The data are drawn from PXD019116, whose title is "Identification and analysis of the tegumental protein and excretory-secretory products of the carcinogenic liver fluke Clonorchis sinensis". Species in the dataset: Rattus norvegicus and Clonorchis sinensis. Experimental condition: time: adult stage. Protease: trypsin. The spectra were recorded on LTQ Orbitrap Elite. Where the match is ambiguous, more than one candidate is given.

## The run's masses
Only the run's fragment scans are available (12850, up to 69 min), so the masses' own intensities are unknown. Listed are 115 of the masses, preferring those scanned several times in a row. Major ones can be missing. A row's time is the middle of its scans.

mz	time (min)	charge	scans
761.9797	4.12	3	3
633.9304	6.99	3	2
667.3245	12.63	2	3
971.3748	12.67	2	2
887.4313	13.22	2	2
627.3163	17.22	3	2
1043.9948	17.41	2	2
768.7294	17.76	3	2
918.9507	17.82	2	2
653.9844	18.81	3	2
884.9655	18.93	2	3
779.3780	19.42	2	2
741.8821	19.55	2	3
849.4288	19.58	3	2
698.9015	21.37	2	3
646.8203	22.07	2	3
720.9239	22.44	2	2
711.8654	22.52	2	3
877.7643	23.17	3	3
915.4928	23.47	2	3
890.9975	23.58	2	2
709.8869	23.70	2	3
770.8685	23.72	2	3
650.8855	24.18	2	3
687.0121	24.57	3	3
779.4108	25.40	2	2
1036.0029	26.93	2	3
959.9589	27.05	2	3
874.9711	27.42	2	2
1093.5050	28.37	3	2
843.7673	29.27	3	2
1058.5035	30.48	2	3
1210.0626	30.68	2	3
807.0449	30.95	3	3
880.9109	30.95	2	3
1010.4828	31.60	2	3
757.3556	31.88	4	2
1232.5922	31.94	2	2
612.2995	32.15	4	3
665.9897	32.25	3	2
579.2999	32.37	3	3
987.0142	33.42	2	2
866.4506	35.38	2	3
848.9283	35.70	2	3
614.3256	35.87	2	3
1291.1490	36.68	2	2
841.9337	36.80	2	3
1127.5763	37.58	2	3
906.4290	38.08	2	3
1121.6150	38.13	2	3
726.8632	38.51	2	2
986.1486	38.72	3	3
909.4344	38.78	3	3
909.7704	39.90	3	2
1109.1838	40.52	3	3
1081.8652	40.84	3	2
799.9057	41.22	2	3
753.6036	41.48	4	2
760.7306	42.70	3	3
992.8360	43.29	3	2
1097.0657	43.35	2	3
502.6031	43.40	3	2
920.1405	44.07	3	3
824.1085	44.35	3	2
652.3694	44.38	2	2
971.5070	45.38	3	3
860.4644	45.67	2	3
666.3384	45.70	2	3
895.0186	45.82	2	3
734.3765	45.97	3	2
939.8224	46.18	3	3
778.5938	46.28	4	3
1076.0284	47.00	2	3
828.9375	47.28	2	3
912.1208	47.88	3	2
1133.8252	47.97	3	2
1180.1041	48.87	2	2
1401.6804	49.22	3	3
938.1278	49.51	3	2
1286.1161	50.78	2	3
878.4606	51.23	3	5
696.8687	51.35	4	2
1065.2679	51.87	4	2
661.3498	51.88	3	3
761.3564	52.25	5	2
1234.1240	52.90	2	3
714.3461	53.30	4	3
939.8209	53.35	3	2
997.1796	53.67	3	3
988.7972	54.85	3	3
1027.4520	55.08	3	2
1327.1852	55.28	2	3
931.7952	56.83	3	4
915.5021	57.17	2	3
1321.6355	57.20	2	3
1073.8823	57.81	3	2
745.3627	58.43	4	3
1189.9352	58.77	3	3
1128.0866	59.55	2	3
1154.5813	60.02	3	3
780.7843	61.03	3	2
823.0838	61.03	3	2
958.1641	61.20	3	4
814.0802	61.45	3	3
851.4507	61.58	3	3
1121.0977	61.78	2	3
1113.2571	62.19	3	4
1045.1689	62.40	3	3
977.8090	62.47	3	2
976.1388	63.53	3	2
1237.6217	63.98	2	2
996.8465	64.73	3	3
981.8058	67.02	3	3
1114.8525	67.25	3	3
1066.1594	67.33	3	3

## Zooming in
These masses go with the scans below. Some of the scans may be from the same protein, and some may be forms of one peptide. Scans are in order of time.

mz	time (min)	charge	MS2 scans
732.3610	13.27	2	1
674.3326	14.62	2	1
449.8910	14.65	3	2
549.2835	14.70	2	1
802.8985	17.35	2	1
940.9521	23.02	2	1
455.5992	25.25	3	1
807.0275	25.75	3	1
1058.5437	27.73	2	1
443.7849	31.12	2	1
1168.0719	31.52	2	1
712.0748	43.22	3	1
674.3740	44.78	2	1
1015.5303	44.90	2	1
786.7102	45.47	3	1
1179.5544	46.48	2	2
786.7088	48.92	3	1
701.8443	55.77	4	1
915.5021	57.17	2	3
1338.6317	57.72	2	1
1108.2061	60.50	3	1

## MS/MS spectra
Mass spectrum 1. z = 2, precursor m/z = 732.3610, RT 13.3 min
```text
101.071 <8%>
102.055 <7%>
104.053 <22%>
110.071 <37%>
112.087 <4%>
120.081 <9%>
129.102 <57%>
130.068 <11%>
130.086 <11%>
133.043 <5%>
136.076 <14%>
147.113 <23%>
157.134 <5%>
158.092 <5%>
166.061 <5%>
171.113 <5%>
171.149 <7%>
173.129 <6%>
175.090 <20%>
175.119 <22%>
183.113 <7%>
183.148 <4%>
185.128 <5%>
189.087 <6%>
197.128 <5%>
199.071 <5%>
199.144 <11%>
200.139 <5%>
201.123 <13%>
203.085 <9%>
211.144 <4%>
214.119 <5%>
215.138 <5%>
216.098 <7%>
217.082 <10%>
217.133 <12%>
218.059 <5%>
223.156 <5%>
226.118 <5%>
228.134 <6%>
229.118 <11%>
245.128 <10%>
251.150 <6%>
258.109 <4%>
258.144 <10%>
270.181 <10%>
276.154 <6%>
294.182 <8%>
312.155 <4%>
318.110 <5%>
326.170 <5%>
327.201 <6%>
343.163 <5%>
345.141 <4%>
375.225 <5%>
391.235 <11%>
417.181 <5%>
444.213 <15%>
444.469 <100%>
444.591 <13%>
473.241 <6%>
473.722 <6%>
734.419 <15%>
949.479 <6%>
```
Fragment annotation:
147.113	y1
276.154	y2
375.225	y3
203.085	b2
318.110	b3
129.102	y1-H2O
130.086	y1-NH3
258.144	y2-H2O
175.090	a2
101.071	imm. Q
102.055	imm. E
104.053	imm. M
Best hit: MADTSQEVNLVEK
Assignment confidence: 70%
From: Uncharacterized protein (CLF_100873, G7Y4G0), if the peptide is right

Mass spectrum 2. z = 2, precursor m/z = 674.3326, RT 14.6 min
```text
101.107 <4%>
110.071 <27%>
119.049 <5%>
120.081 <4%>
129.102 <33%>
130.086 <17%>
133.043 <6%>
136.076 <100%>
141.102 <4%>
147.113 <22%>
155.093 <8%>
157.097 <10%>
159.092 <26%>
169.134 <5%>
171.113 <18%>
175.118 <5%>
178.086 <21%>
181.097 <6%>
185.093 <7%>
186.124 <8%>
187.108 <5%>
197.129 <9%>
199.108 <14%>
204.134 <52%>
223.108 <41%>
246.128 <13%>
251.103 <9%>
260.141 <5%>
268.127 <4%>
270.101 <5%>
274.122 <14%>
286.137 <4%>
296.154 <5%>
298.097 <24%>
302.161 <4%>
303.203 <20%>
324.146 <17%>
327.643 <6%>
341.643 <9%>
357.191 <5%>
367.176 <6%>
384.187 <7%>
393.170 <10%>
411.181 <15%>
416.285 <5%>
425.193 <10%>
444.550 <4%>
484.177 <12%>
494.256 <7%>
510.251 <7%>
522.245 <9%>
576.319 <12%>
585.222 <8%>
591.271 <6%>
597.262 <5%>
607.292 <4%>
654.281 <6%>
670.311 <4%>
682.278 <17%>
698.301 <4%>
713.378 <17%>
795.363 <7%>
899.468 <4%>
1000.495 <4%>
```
Fragment annotation:
147.113	y1
204.134	y2
303.203	y3
416.285	y4
576.319	y5
713.378	y6
357.191	y6++
899.468	y7
1000.495	y8
251.103	b2
129.102	y1-H2O
130.086	y1-NH3
186.124	y2-H2O
187.108	y2-NH3
223.108	a2
157.097	internal VG
171.113	internal PT-CO
181.097	internal PT-H2O
185.093	internal SP
199.108	internal PT
246.128	internal C[Carbamidomethyl]I-CO
268.127	internal SPT-H2O
270.101	internal HC[Carbamidomethyl]-CO
274.122	internal C[Carbamidomethyl]I
286.137	internal SPT
298.097	internal HC[Carbamidomethyl]
324.146	internal WH
411.181	internal HC[Carbamidomethyl]I
425.193	internal TWH
484.177	internal WHC[Carbamidomethyl]
510.251	internal HC[Carbamidomethyl]IV
522.245	internal PTWH
585.222	internal TWHC[Carbamidomethyl]
597.262	internal WHC[Carbamidomethyl]I
682.278	internal PTWHC[Carbamidomethyl]
795.363	internal PTWHC[Carbamidomethyl]I
101.107	imm. K
110.071	imm. H
133.043	imm. C(cam)
136.076	imm. Y
159.092	imm. W
Best hit: YSPTWHC[Carbamidomethyl]IVGK
Assignment confidence: 99%
From: Dynein light chain (CLF_108369, G7YRK2)

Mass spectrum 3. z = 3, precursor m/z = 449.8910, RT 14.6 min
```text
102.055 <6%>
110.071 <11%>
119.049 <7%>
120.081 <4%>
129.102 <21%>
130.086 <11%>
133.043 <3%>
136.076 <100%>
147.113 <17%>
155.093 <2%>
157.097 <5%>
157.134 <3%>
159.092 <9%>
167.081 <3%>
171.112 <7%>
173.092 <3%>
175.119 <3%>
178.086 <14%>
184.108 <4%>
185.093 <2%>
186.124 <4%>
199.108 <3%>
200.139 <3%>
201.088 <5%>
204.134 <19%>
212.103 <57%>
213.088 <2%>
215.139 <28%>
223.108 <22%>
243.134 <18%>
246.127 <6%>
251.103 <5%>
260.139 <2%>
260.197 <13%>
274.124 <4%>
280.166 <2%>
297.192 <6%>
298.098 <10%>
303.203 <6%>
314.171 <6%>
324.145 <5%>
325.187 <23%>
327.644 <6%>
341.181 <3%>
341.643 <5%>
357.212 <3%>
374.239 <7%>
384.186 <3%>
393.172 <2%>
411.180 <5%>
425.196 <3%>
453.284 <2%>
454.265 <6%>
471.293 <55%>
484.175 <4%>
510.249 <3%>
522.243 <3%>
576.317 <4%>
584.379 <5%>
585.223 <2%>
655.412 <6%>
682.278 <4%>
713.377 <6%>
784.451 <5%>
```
Same neutral mass as scan 2, at another charge and at about the same time. The peaks in common include that scan's b2, y1, y2, y3, y5 and y6.
Fragment annotation:
147.113	y1
204.134	y2
303.203	y3
576.317	y5
713.377	y6
251.103	b2
129.102	y1-H2O
130.086	y1-NH3
186.124	y2-H2O
223.108	a2
411.180	internal HC[Carbamidomethyl]I
425.196	internal TWH
484.175	internal WHC[Carbamidomethyl]
510.249	internal HC[Carbamidomethyl]IV
522.243	internal PTWH
585.223	internal TWHC[Carbamidomethyl]
682.278	internal PTWHC[Carbamidomethyl]
110.071	imm. H
133.043	imm. C(cam)
136.076	imm. Y
159.092	imm. W
Best hit: YSPTWHC[Carbamidomethyl]IVGK
Assignment confidence: 99%
From: Dynein light chain (CLF_108369, G7YRK2)

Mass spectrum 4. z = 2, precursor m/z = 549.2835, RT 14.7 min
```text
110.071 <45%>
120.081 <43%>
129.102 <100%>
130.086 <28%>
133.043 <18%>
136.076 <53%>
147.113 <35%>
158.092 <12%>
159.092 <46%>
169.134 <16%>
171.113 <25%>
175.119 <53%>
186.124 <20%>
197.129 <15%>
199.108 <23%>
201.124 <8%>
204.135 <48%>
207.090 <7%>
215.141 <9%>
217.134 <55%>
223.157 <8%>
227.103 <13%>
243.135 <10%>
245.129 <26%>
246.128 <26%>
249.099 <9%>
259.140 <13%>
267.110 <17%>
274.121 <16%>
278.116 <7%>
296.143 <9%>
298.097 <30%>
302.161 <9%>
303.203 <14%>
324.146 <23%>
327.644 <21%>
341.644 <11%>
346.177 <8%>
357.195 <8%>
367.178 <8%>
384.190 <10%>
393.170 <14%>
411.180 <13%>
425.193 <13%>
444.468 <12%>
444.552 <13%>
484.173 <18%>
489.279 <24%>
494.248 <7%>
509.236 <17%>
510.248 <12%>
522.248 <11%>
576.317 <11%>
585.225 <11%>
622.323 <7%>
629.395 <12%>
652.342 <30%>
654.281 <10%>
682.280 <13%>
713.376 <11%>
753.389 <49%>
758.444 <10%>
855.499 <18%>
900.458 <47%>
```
Relative to scan 2, this peptide measures about 250.10 Da lighter. Recurring here: scan 2's y1, y2, y3, y5, y6 and y6++.
Fragment annotation:
147.113	y1
204.135	y2
303.203	y3
576.317	y5
713.376	y6
357.195	y6++
199.108	b2
522.248	b4
682.280	b5
341.644	b5++
129.102	y1-H2O
130.086	y1-NH3
186.124	y2-H2O
367.178	b3-H2O
171.113	a2
494.248	a4
654.281	a5
411.180	internal HC[Carbamidomethyl]I
425.193	internal TWH
484.173	internal WHC[Carbamidomethyl]
510.248	internal HC[Carbamidomethyl]IV
585.225	internal TWHC[Carbamidomethyl]
110.071	imm. H
133.043	imm. C(cam)
159.092	imm. W
Best hit: PTWHC[Carbamidomethyl]IVGK
Assignment confidence: 99%
From: Dynein light chain (CLF_108369, G7YRK2)

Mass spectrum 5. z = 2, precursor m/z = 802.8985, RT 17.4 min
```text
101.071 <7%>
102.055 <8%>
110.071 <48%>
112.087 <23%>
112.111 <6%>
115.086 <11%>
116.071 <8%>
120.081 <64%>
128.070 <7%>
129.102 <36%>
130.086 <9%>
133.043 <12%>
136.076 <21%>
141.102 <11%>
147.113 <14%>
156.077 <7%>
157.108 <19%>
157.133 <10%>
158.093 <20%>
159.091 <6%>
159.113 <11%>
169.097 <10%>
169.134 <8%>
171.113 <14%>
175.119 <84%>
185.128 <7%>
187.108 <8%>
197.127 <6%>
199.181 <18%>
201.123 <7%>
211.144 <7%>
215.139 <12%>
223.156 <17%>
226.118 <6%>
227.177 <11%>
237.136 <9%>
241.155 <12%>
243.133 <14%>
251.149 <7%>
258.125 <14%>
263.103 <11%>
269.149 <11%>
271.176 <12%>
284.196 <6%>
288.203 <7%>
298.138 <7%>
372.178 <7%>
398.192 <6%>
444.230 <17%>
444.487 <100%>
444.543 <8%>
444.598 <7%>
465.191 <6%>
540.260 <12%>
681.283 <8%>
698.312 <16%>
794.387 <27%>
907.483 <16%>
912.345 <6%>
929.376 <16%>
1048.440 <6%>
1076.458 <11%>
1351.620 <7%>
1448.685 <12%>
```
Fragment annotation:
175.119	y1
288.203	y2
907.483	y8
1351.620	y12
1448.685	y13
698.312	b6
929.376	b8
465.191	b8++
157.108	y1-H2O
158.093	y1-NH3
271.176	y2-NH3
237.136	b2-NH3
681.283	b6-NH3
912.345	b8-NH3
794.387	parent-NH3++
298.138	internal PAE
102.055	imm. E
112.087	imm. R-NH3
120.081	imm. F
133.043	imm. C(cam)
Best hit: RPAEEDC[Carbamidomethyl]AFVAALR
Assignment confidence: 99%
From: Fatty acid amide hydrolase (CSKR_104339, A0A8T1MR98)

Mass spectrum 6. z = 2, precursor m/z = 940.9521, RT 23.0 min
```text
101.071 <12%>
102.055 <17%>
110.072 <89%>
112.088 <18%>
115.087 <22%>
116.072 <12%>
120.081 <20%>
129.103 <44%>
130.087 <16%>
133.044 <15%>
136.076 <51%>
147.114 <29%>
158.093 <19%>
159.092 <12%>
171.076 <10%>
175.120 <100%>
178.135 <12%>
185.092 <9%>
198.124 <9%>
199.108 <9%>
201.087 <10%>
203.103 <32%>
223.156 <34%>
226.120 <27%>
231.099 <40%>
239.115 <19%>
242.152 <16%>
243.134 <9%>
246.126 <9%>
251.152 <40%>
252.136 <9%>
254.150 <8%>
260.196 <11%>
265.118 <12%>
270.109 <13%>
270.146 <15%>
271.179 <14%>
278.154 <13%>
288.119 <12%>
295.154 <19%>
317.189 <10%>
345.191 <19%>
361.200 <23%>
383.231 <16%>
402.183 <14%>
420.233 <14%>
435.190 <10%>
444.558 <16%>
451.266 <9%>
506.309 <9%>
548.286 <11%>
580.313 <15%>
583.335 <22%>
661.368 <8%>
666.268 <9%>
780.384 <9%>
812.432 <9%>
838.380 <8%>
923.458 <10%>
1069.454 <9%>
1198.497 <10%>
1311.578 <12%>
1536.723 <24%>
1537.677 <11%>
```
Fragment annotation:
175.120	y1
451.266	y3
580.313	y4
780.384	y6
1069.454	y8
1198.497	y9
1311.578	y10
1536.723	y12
345.191	b3
812.432	b7
158.093	y1-NH3
271.179	y2-NH3
838.380	y13-NH3++
171.076	b2-H2O
317.189	a3
101.071	imm. Q
102.055	imm. E
112.088	imm. R-NH3
133.044	imm. C(cam)
136.076	imm. Y
Best hit: TSRPQLEC[Carbamidomethyl]EAEEYLR
Assignment confidence: 99%
From: Fatty acid amide hydrolase (CSKR_104339, A0A8T1MR98)

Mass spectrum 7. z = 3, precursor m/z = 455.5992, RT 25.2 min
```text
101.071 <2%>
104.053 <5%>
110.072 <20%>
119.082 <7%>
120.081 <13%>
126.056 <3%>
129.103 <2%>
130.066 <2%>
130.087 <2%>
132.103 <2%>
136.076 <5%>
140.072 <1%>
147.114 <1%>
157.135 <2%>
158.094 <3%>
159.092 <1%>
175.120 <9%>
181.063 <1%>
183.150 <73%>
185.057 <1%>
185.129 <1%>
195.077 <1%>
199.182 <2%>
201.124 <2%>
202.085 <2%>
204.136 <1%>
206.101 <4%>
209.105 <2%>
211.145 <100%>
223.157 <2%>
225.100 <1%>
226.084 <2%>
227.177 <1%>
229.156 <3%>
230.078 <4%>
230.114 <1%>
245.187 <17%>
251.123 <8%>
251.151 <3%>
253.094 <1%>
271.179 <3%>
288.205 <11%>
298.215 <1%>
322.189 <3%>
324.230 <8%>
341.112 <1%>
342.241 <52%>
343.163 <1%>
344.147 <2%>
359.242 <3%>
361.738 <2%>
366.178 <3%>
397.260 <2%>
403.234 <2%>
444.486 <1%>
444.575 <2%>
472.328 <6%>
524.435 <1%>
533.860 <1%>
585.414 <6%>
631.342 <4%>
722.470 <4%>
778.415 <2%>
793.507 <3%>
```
Fragment annotation:
175.120	y1
288.205	y2
359.242	y3
472.328	y4
585.414	y5
722.470	y6
361.738	y6++
793.507	y7
397.260	y7++
230.114	b2
158.094	y1-NH3
271.179	y2-NH3
101.071	imm. Q
110.072	imm. H
Best hit: TQNDLAHLIALR
Assignment confidence: 99%
From: Mitochondrial import receptor subunit TOM70 (CSKR_108718, A0A8T1LVG9)

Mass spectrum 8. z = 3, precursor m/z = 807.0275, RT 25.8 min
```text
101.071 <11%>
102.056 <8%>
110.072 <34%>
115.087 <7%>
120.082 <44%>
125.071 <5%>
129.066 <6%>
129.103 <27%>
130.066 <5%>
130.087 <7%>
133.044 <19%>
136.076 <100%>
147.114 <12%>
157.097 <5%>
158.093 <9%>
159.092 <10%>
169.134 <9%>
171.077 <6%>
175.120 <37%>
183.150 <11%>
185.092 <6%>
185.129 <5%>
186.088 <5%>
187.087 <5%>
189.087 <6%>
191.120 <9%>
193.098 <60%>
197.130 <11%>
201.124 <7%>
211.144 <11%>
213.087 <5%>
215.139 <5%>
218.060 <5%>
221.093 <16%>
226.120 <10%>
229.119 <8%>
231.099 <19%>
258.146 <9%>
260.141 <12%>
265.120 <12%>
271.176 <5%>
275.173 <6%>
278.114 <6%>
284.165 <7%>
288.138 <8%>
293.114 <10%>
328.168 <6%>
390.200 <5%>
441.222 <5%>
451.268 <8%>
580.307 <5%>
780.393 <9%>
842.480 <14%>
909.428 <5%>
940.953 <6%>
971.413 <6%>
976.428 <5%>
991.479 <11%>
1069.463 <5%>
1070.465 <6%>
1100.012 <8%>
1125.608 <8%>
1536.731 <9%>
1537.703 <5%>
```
Relative to scan 6, the neutral mass is about 538.17 Da heavier. Recurring here: scan 6's y1, y3, y4, y6 and y8.
Fragment annotation:
175.120	y1
451.268	y3
580.307	y4
780.393	y6
909.428	y7
1069.463	y8
940.953	y15++
991.479	y16++
1100.012	y18++
221.093	b2
278.114	b3
158.093	y1-NH3
271.176	y2-NH3
193.098	a2
101.071	imm. Q
102.056	imm. E
133.044	imm. C(cam)
136.076	imm. Y
1070.465	y8 13C
Best hit: GYGC[Carbamidomethyl]TTSRPQLEC[Carbamidomethyl]EAEEYLR
Assignment confidence: 99%
From: Fatty acid amide hydrolase (CSKR_104339, A0A8T1MR98)

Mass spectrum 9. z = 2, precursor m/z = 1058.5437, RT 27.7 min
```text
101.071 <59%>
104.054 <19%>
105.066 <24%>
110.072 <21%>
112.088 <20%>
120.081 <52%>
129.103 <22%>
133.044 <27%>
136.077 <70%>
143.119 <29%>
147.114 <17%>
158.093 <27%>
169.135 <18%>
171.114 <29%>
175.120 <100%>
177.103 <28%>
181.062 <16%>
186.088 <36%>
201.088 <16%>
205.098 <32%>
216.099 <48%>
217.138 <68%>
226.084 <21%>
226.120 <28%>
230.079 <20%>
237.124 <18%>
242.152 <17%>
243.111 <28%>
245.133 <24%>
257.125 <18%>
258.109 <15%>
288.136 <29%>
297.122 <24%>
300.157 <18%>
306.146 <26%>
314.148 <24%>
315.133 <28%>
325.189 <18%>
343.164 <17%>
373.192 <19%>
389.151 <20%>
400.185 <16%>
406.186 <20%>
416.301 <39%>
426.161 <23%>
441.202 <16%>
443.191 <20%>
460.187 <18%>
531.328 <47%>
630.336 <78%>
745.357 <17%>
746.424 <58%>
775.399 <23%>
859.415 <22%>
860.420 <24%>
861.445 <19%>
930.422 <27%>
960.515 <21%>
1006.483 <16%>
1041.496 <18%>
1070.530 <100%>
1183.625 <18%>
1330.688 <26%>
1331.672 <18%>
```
Fragment annotation:
175.120	y1
630.336	y5
745.357	y6
1070.530	y9
1183.625	y10
1330.688	y11
245.133	b2
373.192	b3
158.093	y1-NH3
217.138	a2
297.122	internal NAE-H2O
300.157	internal AEV
314.148	internal QNA
315.133	internal NAE
441.202	internal PVED
443.191	internal QNAE
101.071	imm. Q
104.054	imm. M
112.088	imm. R-NH3
120.081	imm. F
Best hit: MIQNAEVFIPVEDAQQQR
Assignment confidence: 90%
From: Uncharacterized protein (CLF_100873, G7Y4G0)

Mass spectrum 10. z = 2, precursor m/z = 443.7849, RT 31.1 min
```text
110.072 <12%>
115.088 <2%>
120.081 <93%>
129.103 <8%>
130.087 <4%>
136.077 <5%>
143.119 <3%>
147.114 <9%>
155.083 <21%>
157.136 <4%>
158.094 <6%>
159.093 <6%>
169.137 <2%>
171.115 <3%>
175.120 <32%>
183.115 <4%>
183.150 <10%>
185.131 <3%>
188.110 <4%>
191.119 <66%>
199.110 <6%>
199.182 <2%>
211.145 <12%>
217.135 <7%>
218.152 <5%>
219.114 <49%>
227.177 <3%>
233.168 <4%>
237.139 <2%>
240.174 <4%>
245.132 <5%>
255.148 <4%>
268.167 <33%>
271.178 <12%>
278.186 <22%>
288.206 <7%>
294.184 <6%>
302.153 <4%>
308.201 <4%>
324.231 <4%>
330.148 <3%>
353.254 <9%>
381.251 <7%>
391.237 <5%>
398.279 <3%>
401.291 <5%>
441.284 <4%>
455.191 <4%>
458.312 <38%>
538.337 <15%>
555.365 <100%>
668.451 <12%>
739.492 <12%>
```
Fragment annotation:
175.120	y1
288.206	y2
401.291	y3
458.312	y4
555.365	y5
278.186	y5++
668.451	y6
739.492	y7
219.114	b2
158.094	y1-NH3
271.178	y2-NH3
441.284	y4-NH3
538.337	y5-NH3
191.119	a2
143.119	internal GL-CO
155.083	internal PG
157.136	internal AL-CO
171.115	internal GL
183.150	internal LP-CO
185.131	internal AL
199.182	internal LL-CO
211.145	internal LP
227.177	internal LL
268.167	internal LPG
381.251	internal LPGL
120.081	imm. F
Best hit: FALPGLLR
Assignment confidence: 99%
From: Fatty acid amide hydrolase (CSKR_104339, A0A8T1MR98)

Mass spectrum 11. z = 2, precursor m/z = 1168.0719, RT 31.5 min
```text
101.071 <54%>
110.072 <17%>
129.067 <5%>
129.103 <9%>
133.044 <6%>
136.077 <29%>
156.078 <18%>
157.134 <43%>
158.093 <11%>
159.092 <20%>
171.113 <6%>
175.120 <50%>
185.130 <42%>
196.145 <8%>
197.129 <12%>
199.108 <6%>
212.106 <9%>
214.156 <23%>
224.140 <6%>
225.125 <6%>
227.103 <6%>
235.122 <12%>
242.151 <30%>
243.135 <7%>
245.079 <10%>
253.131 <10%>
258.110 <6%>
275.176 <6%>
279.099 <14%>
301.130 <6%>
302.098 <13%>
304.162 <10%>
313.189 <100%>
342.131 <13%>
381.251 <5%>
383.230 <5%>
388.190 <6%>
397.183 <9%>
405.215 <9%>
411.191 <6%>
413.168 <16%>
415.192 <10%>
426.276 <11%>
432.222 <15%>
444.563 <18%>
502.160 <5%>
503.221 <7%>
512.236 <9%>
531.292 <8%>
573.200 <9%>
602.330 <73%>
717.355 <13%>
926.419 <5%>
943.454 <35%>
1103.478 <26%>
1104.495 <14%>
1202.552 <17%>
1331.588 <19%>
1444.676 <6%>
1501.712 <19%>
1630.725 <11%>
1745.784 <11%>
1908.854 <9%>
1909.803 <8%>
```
Fragment annotation:
175.120	y1
304.162	y2
432.222	y3
531.292	y4
602.330	y5
717.355	y6
943.454	y8
1103.478	y9
1202.552	y10
1331.588	y11
1444.676	y12
1501.712	y13
1630.725	y14
1745.784	y15
1908.854	y16
185.130	b2
313.189	b3
426.276	b4
158.093	y1-NH3
415.192	y3-NH3
926.419	y8-NH3
157.134	a2
171.113	internal GL
199.108	internal PE-CO
214.156	internal IQ-CO
225.125	internal LE-H2O
227.103	internal PE
242.151	internal IQ
243.135	internal LE
245.079	internal DE
258.110	internal QE
279.099	internal YD
302.098	internal DEG
342.131	internal PED
405.215	internal QLY
413.168	internal PEDA
502.160	internal C[Carbamidomethyl]PED
512.236	internal PEDAV
101.071	imm. Q
133.044	imm. C(cam)
136.077	imm. Y
Best hit: AIQLYDEGLEVC[Carbamidomethyl]PEDAVQER picked at isotope +1
Assignment confidence: 99%
From: Mitochondrial import receptor subunit TOM70 (CSKR_108718, A0A8T1LVG9)

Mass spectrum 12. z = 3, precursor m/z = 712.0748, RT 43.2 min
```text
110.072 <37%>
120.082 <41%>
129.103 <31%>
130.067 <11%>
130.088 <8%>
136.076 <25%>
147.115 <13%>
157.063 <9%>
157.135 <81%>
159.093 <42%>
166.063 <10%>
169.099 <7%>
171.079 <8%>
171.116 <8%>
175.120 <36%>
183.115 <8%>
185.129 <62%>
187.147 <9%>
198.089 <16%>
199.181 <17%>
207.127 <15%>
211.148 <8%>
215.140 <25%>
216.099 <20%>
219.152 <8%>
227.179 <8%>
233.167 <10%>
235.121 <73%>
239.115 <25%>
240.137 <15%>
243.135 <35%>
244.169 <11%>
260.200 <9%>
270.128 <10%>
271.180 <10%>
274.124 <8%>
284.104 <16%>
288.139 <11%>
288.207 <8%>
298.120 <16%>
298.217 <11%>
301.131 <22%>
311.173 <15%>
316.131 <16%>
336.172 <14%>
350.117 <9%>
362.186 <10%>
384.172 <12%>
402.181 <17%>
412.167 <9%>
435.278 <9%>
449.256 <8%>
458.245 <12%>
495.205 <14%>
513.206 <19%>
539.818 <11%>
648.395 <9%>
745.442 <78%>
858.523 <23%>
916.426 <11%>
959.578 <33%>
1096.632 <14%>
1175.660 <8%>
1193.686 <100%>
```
Fragment annotation:
175.120	y1
288.207	y2
435.278	y3
648.395	y6
745.442	y7
858.523	y8
959.578	y9
1096.632	y10
1193.686	y11
185.129	b2
298.217	b3
271.180	y2-NH3
539.818	y10-H2O++
1175.660	y11-H2O
157.135	a2
169.099	internal PA
187.147	internal TI-CO
198.089	internal NT-H2O
199.181	internal LI-CO
207.127	internal PH-CO
211.148	internal IP
215.140	internal TI
216.099	internal NT
227.179	internal LI
235.121	internal PH
239.115	internal HT
240.137	internal PAA
243.135	internal IE
298.120	internal EW-H2O
301.131	internal WN
311.173	internal PAAA
316.131	internal EW
336.172	internal PHT
384.172	internal WNT-H2O
402.181	internal WNT
449.256	internal TIPH
458.245	internal PAAAF
110.072	imm. H
120.082	imm. F
159.093	imm. W
Best hit: ALIEWNTIPHTLPAAAFIR
Assignment confidence: 99%
From: Mitochondrial import receptor subunit TOM70 (CSKR_108718, A0A8T1LVG9)

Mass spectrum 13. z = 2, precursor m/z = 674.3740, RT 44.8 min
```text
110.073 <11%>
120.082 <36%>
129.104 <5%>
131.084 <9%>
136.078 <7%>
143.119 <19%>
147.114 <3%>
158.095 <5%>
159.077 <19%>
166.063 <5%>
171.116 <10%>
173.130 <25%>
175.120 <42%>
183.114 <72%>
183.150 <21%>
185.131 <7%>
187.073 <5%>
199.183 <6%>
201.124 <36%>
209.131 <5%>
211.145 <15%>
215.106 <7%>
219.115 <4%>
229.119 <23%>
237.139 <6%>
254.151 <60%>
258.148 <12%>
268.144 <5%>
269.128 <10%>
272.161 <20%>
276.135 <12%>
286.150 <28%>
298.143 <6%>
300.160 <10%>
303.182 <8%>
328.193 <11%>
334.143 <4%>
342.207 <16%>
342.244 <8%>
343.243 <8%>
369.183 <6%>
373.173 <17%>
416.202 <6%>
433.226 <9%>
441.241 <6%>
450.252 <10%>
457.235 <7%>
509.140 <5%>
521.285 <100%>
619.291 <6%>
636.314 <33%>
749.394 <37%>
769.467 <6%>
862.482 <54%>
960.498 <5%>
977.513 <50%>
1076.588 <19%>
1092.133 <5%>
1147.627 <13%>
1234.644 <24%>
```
Fragment annotation:
175.120	y1
303.182	y2
450.252	y3
521.285	y4
636.314	y5
749.394	y6
862.482	y7
977.513	y8
1076.588	y9
1147.627	y10
1234.644	y11
201.124	b2
272.161	b3
158.095	y1-NH3
286.150	y2-NH3
433.226	y3-NH3
619.291	y5-NH3
960.498	y8-NH3
183.114	b2-H2O
254.151	b3-H2O
173.130	a2
131.084	internal SA-CO
143.119	internal AV-CO
159.077	internal SA
171.116	internal AV
187.073	internal DA
215.106	internal VD
219.115	internal AF
229.119	internal DL
258.148	internal SAV
276.135	internal FQ
300.160	internal LDA
334.143	internal DAF
342.207	internal DLL
373.173	internal SAVD
457.235	internal DLLD
120.082	imm. F
Best hit: ISAVDLLDAFQR
Assignment confidence: 99%
From: Fatty acid amide hydrolase (CSKR_104339, A0A8T1MR98)

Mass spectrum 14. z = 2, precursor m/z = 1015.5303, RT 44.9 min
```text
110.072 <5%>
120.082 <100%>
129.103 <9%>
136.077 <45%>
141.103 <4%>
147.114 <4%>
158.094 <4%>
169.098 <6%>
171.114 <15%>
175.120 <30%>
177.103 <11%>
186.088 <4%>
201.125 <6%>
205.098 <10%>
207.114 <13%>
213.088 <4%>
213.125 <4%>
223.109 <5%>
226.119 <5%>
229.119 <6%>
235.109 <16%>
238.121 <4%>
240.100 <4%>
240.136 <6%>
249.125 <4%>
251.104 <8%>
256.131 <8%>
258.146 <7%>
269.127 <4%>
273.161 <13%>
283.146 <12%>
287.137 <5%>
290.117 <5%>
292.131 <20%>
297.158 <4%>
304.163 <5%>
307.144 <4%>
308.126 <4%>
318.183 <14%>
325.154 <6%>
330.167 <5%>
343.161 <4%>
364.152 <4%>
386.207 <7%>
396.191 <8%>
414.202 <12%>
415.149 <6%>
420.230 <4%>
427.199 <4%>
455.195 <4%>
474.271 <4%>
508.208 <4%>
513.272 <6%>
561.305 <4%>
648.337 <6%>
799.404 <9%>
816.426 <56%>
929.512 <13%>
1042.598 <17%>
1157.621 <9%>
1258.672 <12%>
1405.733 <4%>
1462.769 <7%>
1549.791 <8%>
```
Fragment annotation:
175.120	y1
304.163	y2
474.271	y4
561.305	y5
648.337	y6
816.426	y8
929.512	y9
1042.598	y10
1157.621	y11
1258.672	y12
1405.733	y13
1462.769	y14
1549.791	y15
171.114	b2
318.183	b3
158.094	y1-NH3
287.137	y2-NH3
386.207	y3-NH3
799.404	y8-NH3
141.103	internal PA-CO
169.098	internal PA
177.103	internal GF-CO
201.125	internal DL-CO
205.098	internal GF
223.109	internal YS-CO
229.119	internal DL
238.121	internal PAS-H2O
240.136	internal SAV-H2O
249.125	internal FT
251.104	internal YS
256.131	internal PAS
258.146	internal SAV
290.117	internal YSG-H2O
292.131	internal SGF
308.126	internal YSG
330.167	internal TDL
343.161	internal PASS
364.152	internal FTD
414.202	internal PASSA
455.195	internal GFYS
513.272	internal PASSAV
120.082	imm. F
136.077	imm. Y
Best hit: IGFYSGFTDLLPASSAVER
Assignment confidence: 99%
From: Fatty acid amide hydrolase (CSKR_104339, A0A8T1MR98)

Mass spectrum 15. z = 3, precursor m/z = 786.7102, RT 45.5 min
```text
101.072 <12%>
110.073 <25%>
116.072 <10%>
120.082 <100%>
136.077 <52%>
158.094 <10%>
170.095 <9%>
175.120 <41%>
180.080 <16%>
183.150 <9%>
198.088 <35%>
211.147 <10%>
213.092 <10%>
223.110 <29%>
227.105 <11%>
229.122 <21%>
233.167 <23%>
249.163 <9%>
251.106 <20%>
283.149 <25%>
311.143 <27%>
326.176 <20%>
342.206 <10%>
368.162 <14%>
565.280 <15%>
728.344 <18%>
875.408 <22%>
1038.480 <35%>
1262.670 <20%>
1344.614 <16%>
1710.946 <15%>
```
Fragment annotation:
175.120	y1
565.280	y4
728.344	y5
875.408	y6
1038.480	y7
251.106	b2
158.094	y1-NH3
223.110	a2
283.149	internal YF-CO
311.143	internal YF
368.162	internal THE
101.072	imm. Q
110.073	imm. H
120.082	imm. F
136.077	imm. Y
Best hit: SYVTHETQNFIYFYFQDR
Assignment confidence: 90%
From: Dynein light chain (CLF_108369, G7YRK2)

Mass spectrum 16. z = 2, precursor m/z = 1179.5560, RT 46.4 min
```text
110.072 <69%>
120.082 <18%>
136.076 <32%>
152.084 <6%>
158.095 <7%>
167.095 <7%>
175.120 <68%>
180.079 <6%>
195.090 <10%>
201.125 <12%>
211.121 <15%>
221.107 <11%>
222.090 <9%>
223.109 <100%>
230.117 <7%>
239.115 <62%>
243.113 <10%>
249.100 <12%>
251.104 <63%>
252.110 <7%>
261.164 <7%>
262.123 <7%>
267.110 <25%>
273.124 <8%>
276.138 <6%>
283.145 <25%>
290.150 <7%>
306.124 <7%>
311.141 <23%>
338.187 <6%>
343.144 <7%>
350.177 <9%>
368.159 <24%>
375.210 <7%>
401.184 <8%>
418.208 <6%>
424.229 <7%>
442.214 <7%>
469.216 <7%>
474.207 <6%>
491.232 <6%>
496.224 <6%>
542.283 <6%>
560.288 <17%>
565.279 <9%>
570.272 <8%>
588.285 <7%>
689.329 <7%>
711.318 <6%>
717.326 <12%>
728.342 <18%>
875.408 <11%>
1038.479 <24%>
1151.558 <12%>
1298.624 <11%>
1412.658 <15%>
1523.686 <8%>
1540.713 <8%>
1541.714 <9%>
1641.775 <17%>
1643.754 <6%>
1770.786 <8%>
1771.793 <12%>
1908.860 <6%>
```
The same neutral mass as scan 15, at another charge. Recurring here: scan 15's b2, y1, y4, y5, y6 and y7.
Fragment annotation:
175.120	y1
290.150	y2
418.208	y3
565.279	y4
728.342	y5
875.408	y6
1038.479	y7
1151.558	y8
1298.624	y9
1412.658	y10
1540.713	y11
1641.775	y12
1770.786	y13
251.104	b2
350.177	b3
588.285	b5
717.326	b6
158.095	y1-NH3
273.124	y2-NH3
401.184	y3-NH3
711.318	y5-NH3
1523.686	y11-NH3
570.272	b5-H2O
223.109	a2
560.288	a5
689.329	a6
201.125	internal VT
211.121	internal TH-CO
230.117	internal TQ
239.115	internal TH
249.100	internal HE-H2O
267.110	internal HE
276.138	internal FQ
283.145	internal YF-CO
311.141	internal YF
338.187	internal VTH
368.159	internal THE
424.229	internal FIY
474.207	internal YFY
110.072	imm. H
120.082	imm. F
136.076	imm. Y
1541.714	y11 13C
1771.793	y13 13C
Best hit: SYVTHETQNFIYFYFQDR
Assignment confidence: 99%
From: Dynein light chain (CLF_108369, G7YRK2)

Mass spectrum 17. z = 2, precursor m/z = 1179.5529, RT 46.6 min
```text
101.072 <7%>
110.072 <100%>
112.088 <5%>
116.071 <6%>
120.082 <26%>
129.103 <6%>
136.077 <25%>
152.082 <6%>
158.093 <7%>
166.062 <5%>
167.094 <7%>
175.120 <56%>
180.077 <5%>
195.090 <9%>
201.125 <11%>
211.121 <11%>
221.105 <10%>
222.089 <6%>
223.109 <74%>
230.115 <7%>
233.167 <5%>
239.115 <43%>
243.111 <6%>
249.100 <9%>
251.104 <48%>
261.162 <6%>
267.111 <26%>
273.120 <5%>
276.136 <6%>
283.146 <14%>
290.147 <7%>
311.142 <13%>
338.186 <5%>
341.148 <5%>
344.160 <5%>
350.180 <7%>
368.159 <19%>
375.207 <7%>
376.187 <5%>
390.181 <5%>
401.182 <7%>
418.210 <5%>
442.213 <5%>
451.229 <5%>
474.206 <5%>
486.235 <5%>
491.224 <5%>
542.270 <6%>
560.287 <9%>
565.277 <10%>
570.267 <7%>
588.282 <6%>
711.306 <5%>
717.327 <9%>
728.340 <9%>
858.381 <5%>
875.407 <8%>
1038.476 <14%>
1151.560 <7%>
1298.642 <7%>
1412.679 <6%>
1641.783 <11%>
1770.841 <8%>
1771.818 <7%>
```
Same precursor as scan 16 and at about the same time. The peaks in common include scan 16's y4, y5, y6, y7, y8, y9, y10 and y12.
Fragment annotation:
175.120	y1
290.147	y2
418.210	y3
565.277	y4
728.340	y5
875.407	y6
1038.476	y7
1151.560	y8
1298.642	y9
1412.679	y10
1641.783	y12
1770.841	y13
251.104	b2
588.282	b5
717.327	b6
158.093	y1-NH3
273.120	y2-NH3
401.182	y3-NH3
711.306	y5-NH3
858.381	y6-NH3
570.267	b5-H2O
223.109	a2
560.287	a5
201.125	internal VT
211.121	internal TH-CO
221.105	internal TH-H2O
230.115	internal TQ
233.167	internal FI-CO
239.115	internal TH
243.111	internal QN
249.100	internal HE-H2O
261.162	internal FI
267.111	internal HE
276.136	internal FQ
283.146	internal YF-CO
311.142	internal YF
338.186	internal VTH
344.160	internal TQN
368.159	internal THE
375.207	internal NFI
390.181	internal QNF
474.206	internal YFY
101.072	imm. Q
110.072	imm. H
112.088	imm. R-NH3
120.082	imm. F
136.077	imm. Y
Best hit: SYVTHETQNFIYFYFQDR
Assignment confidence: 99%
From: Dynein light chain (CLF_108369, G7YRK2)

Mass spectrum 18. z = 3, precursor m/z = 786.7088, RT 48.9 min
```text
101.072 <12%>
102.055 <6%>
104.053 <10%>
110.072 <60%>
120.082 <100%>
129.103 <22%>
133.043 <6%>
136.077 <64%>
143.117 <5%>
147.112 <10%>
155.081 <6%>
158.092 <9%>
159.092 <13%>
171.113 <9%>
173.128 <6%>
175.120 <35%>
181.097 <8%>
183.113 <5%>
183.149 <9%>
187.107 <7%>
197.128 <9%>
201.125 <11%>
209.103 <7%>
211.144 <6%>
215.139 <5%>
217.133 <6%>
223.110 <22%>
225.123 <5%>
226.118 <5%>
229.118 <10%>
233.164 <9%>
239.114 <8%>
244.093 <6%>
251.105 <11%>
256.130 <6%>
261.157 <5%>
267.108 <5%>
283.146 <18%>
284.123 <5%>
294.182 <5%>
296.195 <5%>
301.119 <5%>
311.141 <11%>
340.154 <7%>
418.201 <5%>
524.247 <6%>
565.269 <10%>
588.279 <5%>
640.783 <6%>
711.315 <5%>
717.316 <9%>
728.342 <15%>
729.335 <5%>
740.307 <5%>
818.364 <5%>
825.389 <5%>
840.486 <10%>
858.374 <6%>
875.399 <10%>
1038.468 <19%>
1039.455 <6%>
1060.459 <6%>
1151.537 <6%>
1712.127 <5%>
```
Same precursor as scan 15, but 3 min later. Recurring here: scan 15's b2, y1, y4, y5, y6 and y7.
Fragment annotation:
175.120	y1
418.201	y3
565.269	y4
728.342	y5
875.399	y6
1038.468	y7
1151.537	y8
251.105	b2
588.279	b5
717.316	b6
818.364	b7
1060.459	b9
158.092	y1-NH3
711.315	y5-NH3
858.374	y6-NH3
223.110	a2
173.128	internal VT-CO
183.113	internal VT-H2O
201.125	internal VT
233.164	internal FI-CO
239.114	internal TH
244.093	internal QD
261.157	internal FI
267.108	internal HE
101.072	imm. Q
102.055	imm. E
110.072	imm. H
120.082	imm. F
136.077	imm. Y
Best hit: SYVTHETQNFIYFYFQDR
Assignment confidence: 99%
From: Dynein light chain (CLF_108369, G7YRK2)

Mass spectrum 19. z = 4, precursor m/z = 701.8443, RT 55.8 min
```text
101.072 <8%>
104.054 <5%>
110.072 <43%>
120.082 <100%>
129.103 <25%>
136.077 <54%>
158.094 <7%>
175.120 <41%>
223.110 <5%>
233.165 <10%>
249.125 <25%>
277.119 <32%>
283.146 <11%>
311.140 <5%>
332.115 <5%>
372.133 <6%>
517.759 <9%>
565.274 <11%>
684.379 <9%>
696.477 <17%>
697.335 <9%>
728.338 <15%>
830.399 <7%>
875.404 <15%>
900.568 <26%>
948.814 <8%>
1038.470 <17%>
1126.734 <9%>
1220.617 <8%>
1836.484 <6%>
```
Compared with scan 15, the neutral mass is about 446.24 Da heavier. Shared peaks include scan 15's y1, y4, y5, y6 and y7. Moved by the same mass: that scan's b2 to 697.335 (b6 here).
Fragment annotation:
175.120	y1
565.274	y4
283.146	y4++
728.338	y5
875.404	y6
1038.470	y7
697.335	b6
517.759	b9++
158.094	y1-NH3
311.140	internal YF
101.072	imm. Q
110.072	imm. H
120.082	imm. F
136.077	imm. Y
Best hit: KNFGSYVTHETQNFIYFYFQDR
Assignment confidence: 90%
From: Dynein light chain (CLF_108369, G7YRK2)

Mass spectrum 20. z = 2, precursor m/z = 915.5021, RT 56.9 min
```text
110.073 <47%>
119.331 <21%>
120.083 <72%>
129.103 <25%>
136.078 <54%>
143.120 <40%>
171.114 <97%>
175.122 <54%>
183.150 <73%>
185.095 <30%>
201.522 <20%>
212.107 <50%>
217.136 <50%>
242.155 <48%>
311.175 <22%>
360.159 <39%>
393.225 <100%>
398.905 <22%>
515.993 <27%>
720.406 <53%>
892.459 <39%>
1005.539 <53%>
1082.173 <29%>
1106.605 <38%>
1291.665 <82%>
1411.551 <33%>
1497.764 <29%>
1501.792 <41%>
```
Fragment annotation:
175.122	y1
393.225	y3
720.406	y6
892.459	y8
1005.539	y9
1106.605	y10
1291.665	y12
1501.792	y14
171.114	b2
311.175	b4-H2O
143.120	a2
120.083	imm. F
Best hit: AVASPIGQTIGDIVDAFR
Assignment confidence: 99%
From: Fatty acid amide hydrolase (CSKR_104339, A0A8T1MR98)

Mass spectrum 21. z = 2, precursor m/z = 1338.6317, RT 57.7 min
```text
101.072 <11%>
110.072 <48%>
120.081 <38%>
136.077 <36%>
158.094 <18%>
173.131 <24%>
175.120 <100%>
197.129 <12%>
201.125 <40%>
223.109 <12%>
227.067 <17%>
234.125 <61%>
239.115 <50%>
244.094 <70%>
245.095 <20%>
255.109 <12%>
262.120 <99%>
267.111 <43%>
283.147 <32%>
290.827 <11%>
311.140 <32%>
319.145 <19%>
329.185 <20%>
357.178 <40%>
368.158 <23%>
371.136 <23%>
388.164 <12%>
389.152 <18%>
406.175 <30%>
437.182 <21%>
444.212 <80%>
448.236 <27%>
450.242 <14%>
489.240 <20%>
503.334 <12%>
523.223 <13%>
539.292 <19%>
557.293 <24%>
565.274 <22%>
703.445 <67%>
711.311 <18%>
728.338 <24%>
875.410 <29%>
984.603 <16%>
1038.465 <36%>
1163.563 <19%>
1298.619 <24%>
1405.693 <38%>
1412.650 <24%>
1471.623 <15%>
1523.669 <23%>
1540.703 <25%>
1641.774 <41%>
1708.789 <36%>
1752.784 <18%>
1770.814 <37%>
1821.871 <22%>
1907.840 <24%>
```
Compared with scan 19, this peptide measures about 128.10 Da lighter. Recurring here: that scan's y1, y4, y5, y6 and y7.
Fragment annotation:
175.120	y1
565.274	y4
728.338	y5
875.410	y6
1038.465	y7
1298.619	y9
1412.650	y10
1540.703	y11
1641.774	y12
1770.814	y13
1907.840	y14
262.120	b2
319.145	b3
406.175	b4
158.094	y1-NH3
711.311	y5-NH3
1523.669	y11-NH3
1752.784	y13-H2O
245.095	b2-NH3
388.164	b4-H2O
389.152	b4-NH3
234.125	a2
173.131	internal VT-CO
201.125	internal VT
239.115	internal TH
244.094	internal QD
267.111	internal HE
311.140	internal YF
368.158	internal THE
101.072	imm. Q
110.072	imm. H
120.081	imm. F
136.077	imm. Y
Best hit: NFGSYVTHETQNFIYFYFQDR
Assignment confidence: 99%
From: Dynein light chain (CLF_108369, G7YRK2)

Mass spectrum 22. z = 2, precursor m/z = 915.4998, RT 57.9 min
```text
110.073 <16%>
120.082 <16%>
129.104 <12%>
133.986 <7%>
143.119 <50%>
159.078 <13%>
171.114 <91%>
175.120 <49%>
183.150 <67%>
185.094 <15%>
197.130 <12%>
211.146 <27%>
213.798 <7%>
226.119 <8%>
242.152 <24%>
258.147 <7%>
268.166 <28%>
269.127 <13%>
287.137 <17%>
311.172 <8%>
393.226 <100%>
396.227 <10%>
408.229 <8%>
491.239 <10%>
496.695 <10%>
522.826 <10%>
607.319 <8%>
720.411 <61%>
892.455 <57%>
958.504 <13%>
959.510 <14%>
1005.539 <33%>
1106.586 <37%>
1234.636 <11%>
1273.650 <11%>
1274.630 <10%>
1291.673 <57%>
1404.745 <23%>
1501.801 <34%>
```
Same precursor as scan 20. Shared peaks include that scan's y1, y3, y6, y8, y9, y10, y12 and y14.
Fragment annotation:
175.120	y1
393.226	y3
607.319	y5
720.411	y6
892.455	y8
1005.539	y9
1106.586	y10
1234.636	y11
1291.673	y12
1404.745	y13
1501.801	y14
171.114	b2
242.152	b3
1273.650	y12-H2O
1274.630	y12-NH3
311.172	b4-H2O
408.229	b5-H2O
143.119	a2
159.078	internal AS
183.150	internal PI-CO
185.094	internal SP
211.146	internal PI
258.147	internal VAS
268.166	internal PIG
269.127	internal GQT-H2O
287.137	internal GQT
396.227	internal PIGQ
120.082	imm. F
Best hit: AVASPIGQTIGDIVDAFR
Assignment confidence: 99%
From: Fatty acid amide hydrolase (CSKR_104339, A0A8T1MR98)

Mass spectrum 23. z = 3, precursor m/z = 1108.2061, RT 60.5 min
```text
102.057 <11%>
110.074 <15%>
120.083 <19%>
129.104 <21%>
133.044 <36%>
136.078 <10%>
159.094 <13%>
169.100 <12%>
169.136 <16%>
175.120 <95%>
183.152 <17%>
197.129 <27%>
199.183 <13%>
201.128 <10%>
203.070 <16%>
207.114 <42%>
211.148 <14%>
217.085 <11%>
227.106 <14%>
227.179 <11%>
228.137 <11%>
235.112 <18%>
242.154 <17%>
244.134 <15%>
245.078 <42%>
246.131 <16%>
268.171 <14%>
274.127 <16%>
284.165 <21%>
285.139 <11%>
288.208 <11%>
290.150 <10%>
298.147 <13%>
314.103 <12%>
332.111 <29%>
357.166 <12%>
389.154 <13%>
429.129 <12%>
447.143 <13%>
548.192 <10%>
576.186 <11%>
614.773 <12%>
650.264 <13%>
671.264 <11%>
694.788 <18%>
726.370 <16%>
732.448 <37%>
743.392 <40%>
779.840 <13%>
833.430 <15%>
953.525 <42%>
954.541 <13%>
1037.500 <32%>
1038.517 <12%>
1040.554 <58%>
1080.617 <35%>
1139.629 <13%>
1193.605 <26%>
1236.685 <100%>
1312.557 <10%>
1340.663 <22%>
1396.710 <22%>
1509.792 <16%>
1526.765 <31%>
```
Fragment annotation:
175.120	y1
290.150	y2
743.392	y6
953.525	y8
1040.554	y9
1139.629	y10
1236.685	y11
1396.710	y12
1509.792	y13
235.112	b2
1312.557	b10
726.370	y6-NH3
207.114	a2
389.154	internal LDC[Carbamidomethyl]
102.057	imm. E
120.083	imm. F
133.044	imm. C(cam)
159.094	imm. W
Best hit: SFFDKWNEEELDC[Carbamidomethyl]LLC[Carbamidomethyl]PVSPLPAVWDR
Assignment confidence: 90%
From: Fatty acid amide hydrolase (CSKR_104339, A0A8T1MR98)

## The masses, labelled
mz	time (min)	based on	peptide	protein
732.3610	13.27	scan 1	MADTSQEVNLVEK (uncertain)	Uncharacterized protein (G7Y4G0), if the peptide is right
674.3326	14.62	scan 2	YSPTWHC[Carbamidomethyl]IVGK	Dynein light chain (G7YRK2)
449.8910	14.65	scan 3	YSPTWHC[Carbamidomethyl]IVGK	Dynein light chain (G7YRK2)
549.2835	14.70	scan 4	PTWHC[Carbamidomethyl]IVGK	Dynein light chain (G7YRK2)
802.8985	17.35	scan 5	RPAEEDC[Carbamidomethyl]AFVAALR	Fatty acid amide hydrolase (A0A8T1MR98)
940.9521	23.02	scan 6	TSRPQLEC[Carbamidomethyl]EAEEYLR	Fatty acid amide hydrolase (A0A8T1MR98)
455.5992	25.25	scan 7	TQNDLAHLIALR	Mitochondrial import receptor subunit TOM70 (A0A8T1LVG9)
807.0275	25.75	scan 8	GYGC[Carbamidomethyl]TTSRPQLEC[Carbamidomethyl]EAEEYLR	Fatty acid amide hydrolase (A0A8T1MR98)
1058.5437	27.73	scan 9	MIQNAEVFIPVEDAQQQR	Uncharacterized protein (G7Y4G0)
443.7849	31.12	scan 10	FALPGLLR	Fatty acid amide hydrolase (A0A8T1MR98)
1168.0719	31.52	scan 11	AIQLYDEGLEVC[Carbamidomethyl]PEDAVQER picked at isotope +1	Mitochondrial import receptor subunit TOM70 (A0A8T1LVG9)
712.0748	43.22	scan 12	ALIEWNTIPHTLPAAAFIR	Mitochondrial import receptor subunit TOM70 (A0A8T1LVG9)
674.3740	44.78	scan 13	ISAVDLLDAFQR	Fatty acid amide hydrolase (A0A8T1MR98)
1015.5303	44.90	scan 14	IGFYSGFTDLLPASSAVER	Fatty acid amide hydrolase (A0A8T1MR98)
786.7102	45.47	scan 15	SYVTHETQNFIYFYFQDR	Dynein light chain (G7YRK2)
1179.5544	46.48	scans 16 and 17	SYVTHETQNFIYFYFQDR	Dynein light chain (G7YRK2)
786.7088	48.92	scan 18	SYVTHETQNFIYFYFQDR	Dynein light chain (G7YRK2)
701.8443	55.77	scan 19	KNFGSYVTHETQNFIYFYFQDR	Dynein light chain (G7YRK2)
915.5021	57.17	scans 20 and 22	AVASPIGQTIGDIVDAFR	Fatty acid amide hydrolase (A0A8T1MR98)
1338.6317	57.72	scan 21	NFGSYVTHETQNFIYFYFQDR	Dynein light chain (G7YRK2)
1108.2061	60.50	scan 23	SFFDKWNEEELDC[Carbamidomethyl]LLC[Carbamidomethyl]PVSPLPAVWDR	Fatty acid amide hydrolase (A0A8T1MR98)

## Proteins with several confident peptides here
- Scans 2, 3, 4, 15, 16, 17, 18, 19 and 21: 5 peptides of Dynein light chain (CLF_108369, G7YRK2). These scans cover residues 139-170 of its 178 residues.
- Scans 5, 6, 8, 10, 13, 14, 20, 22 and 23: 8 peptides of Fatty acid amide hydrolase (CSKR_104339, A0A8T1MR98). These scans cover residues 126-137, 207-220, 320-337, 371-389, 457-464 and 488-534 of its 626 residues.
- Scans 7, 11 and 12: 3 peptides of Mitochondrial import receptor subunit TOM70 (CSKR_108718, A0A8T1LVG9). These scans cover residues 88-107, 195-213 and 626-637 of its 674 residues.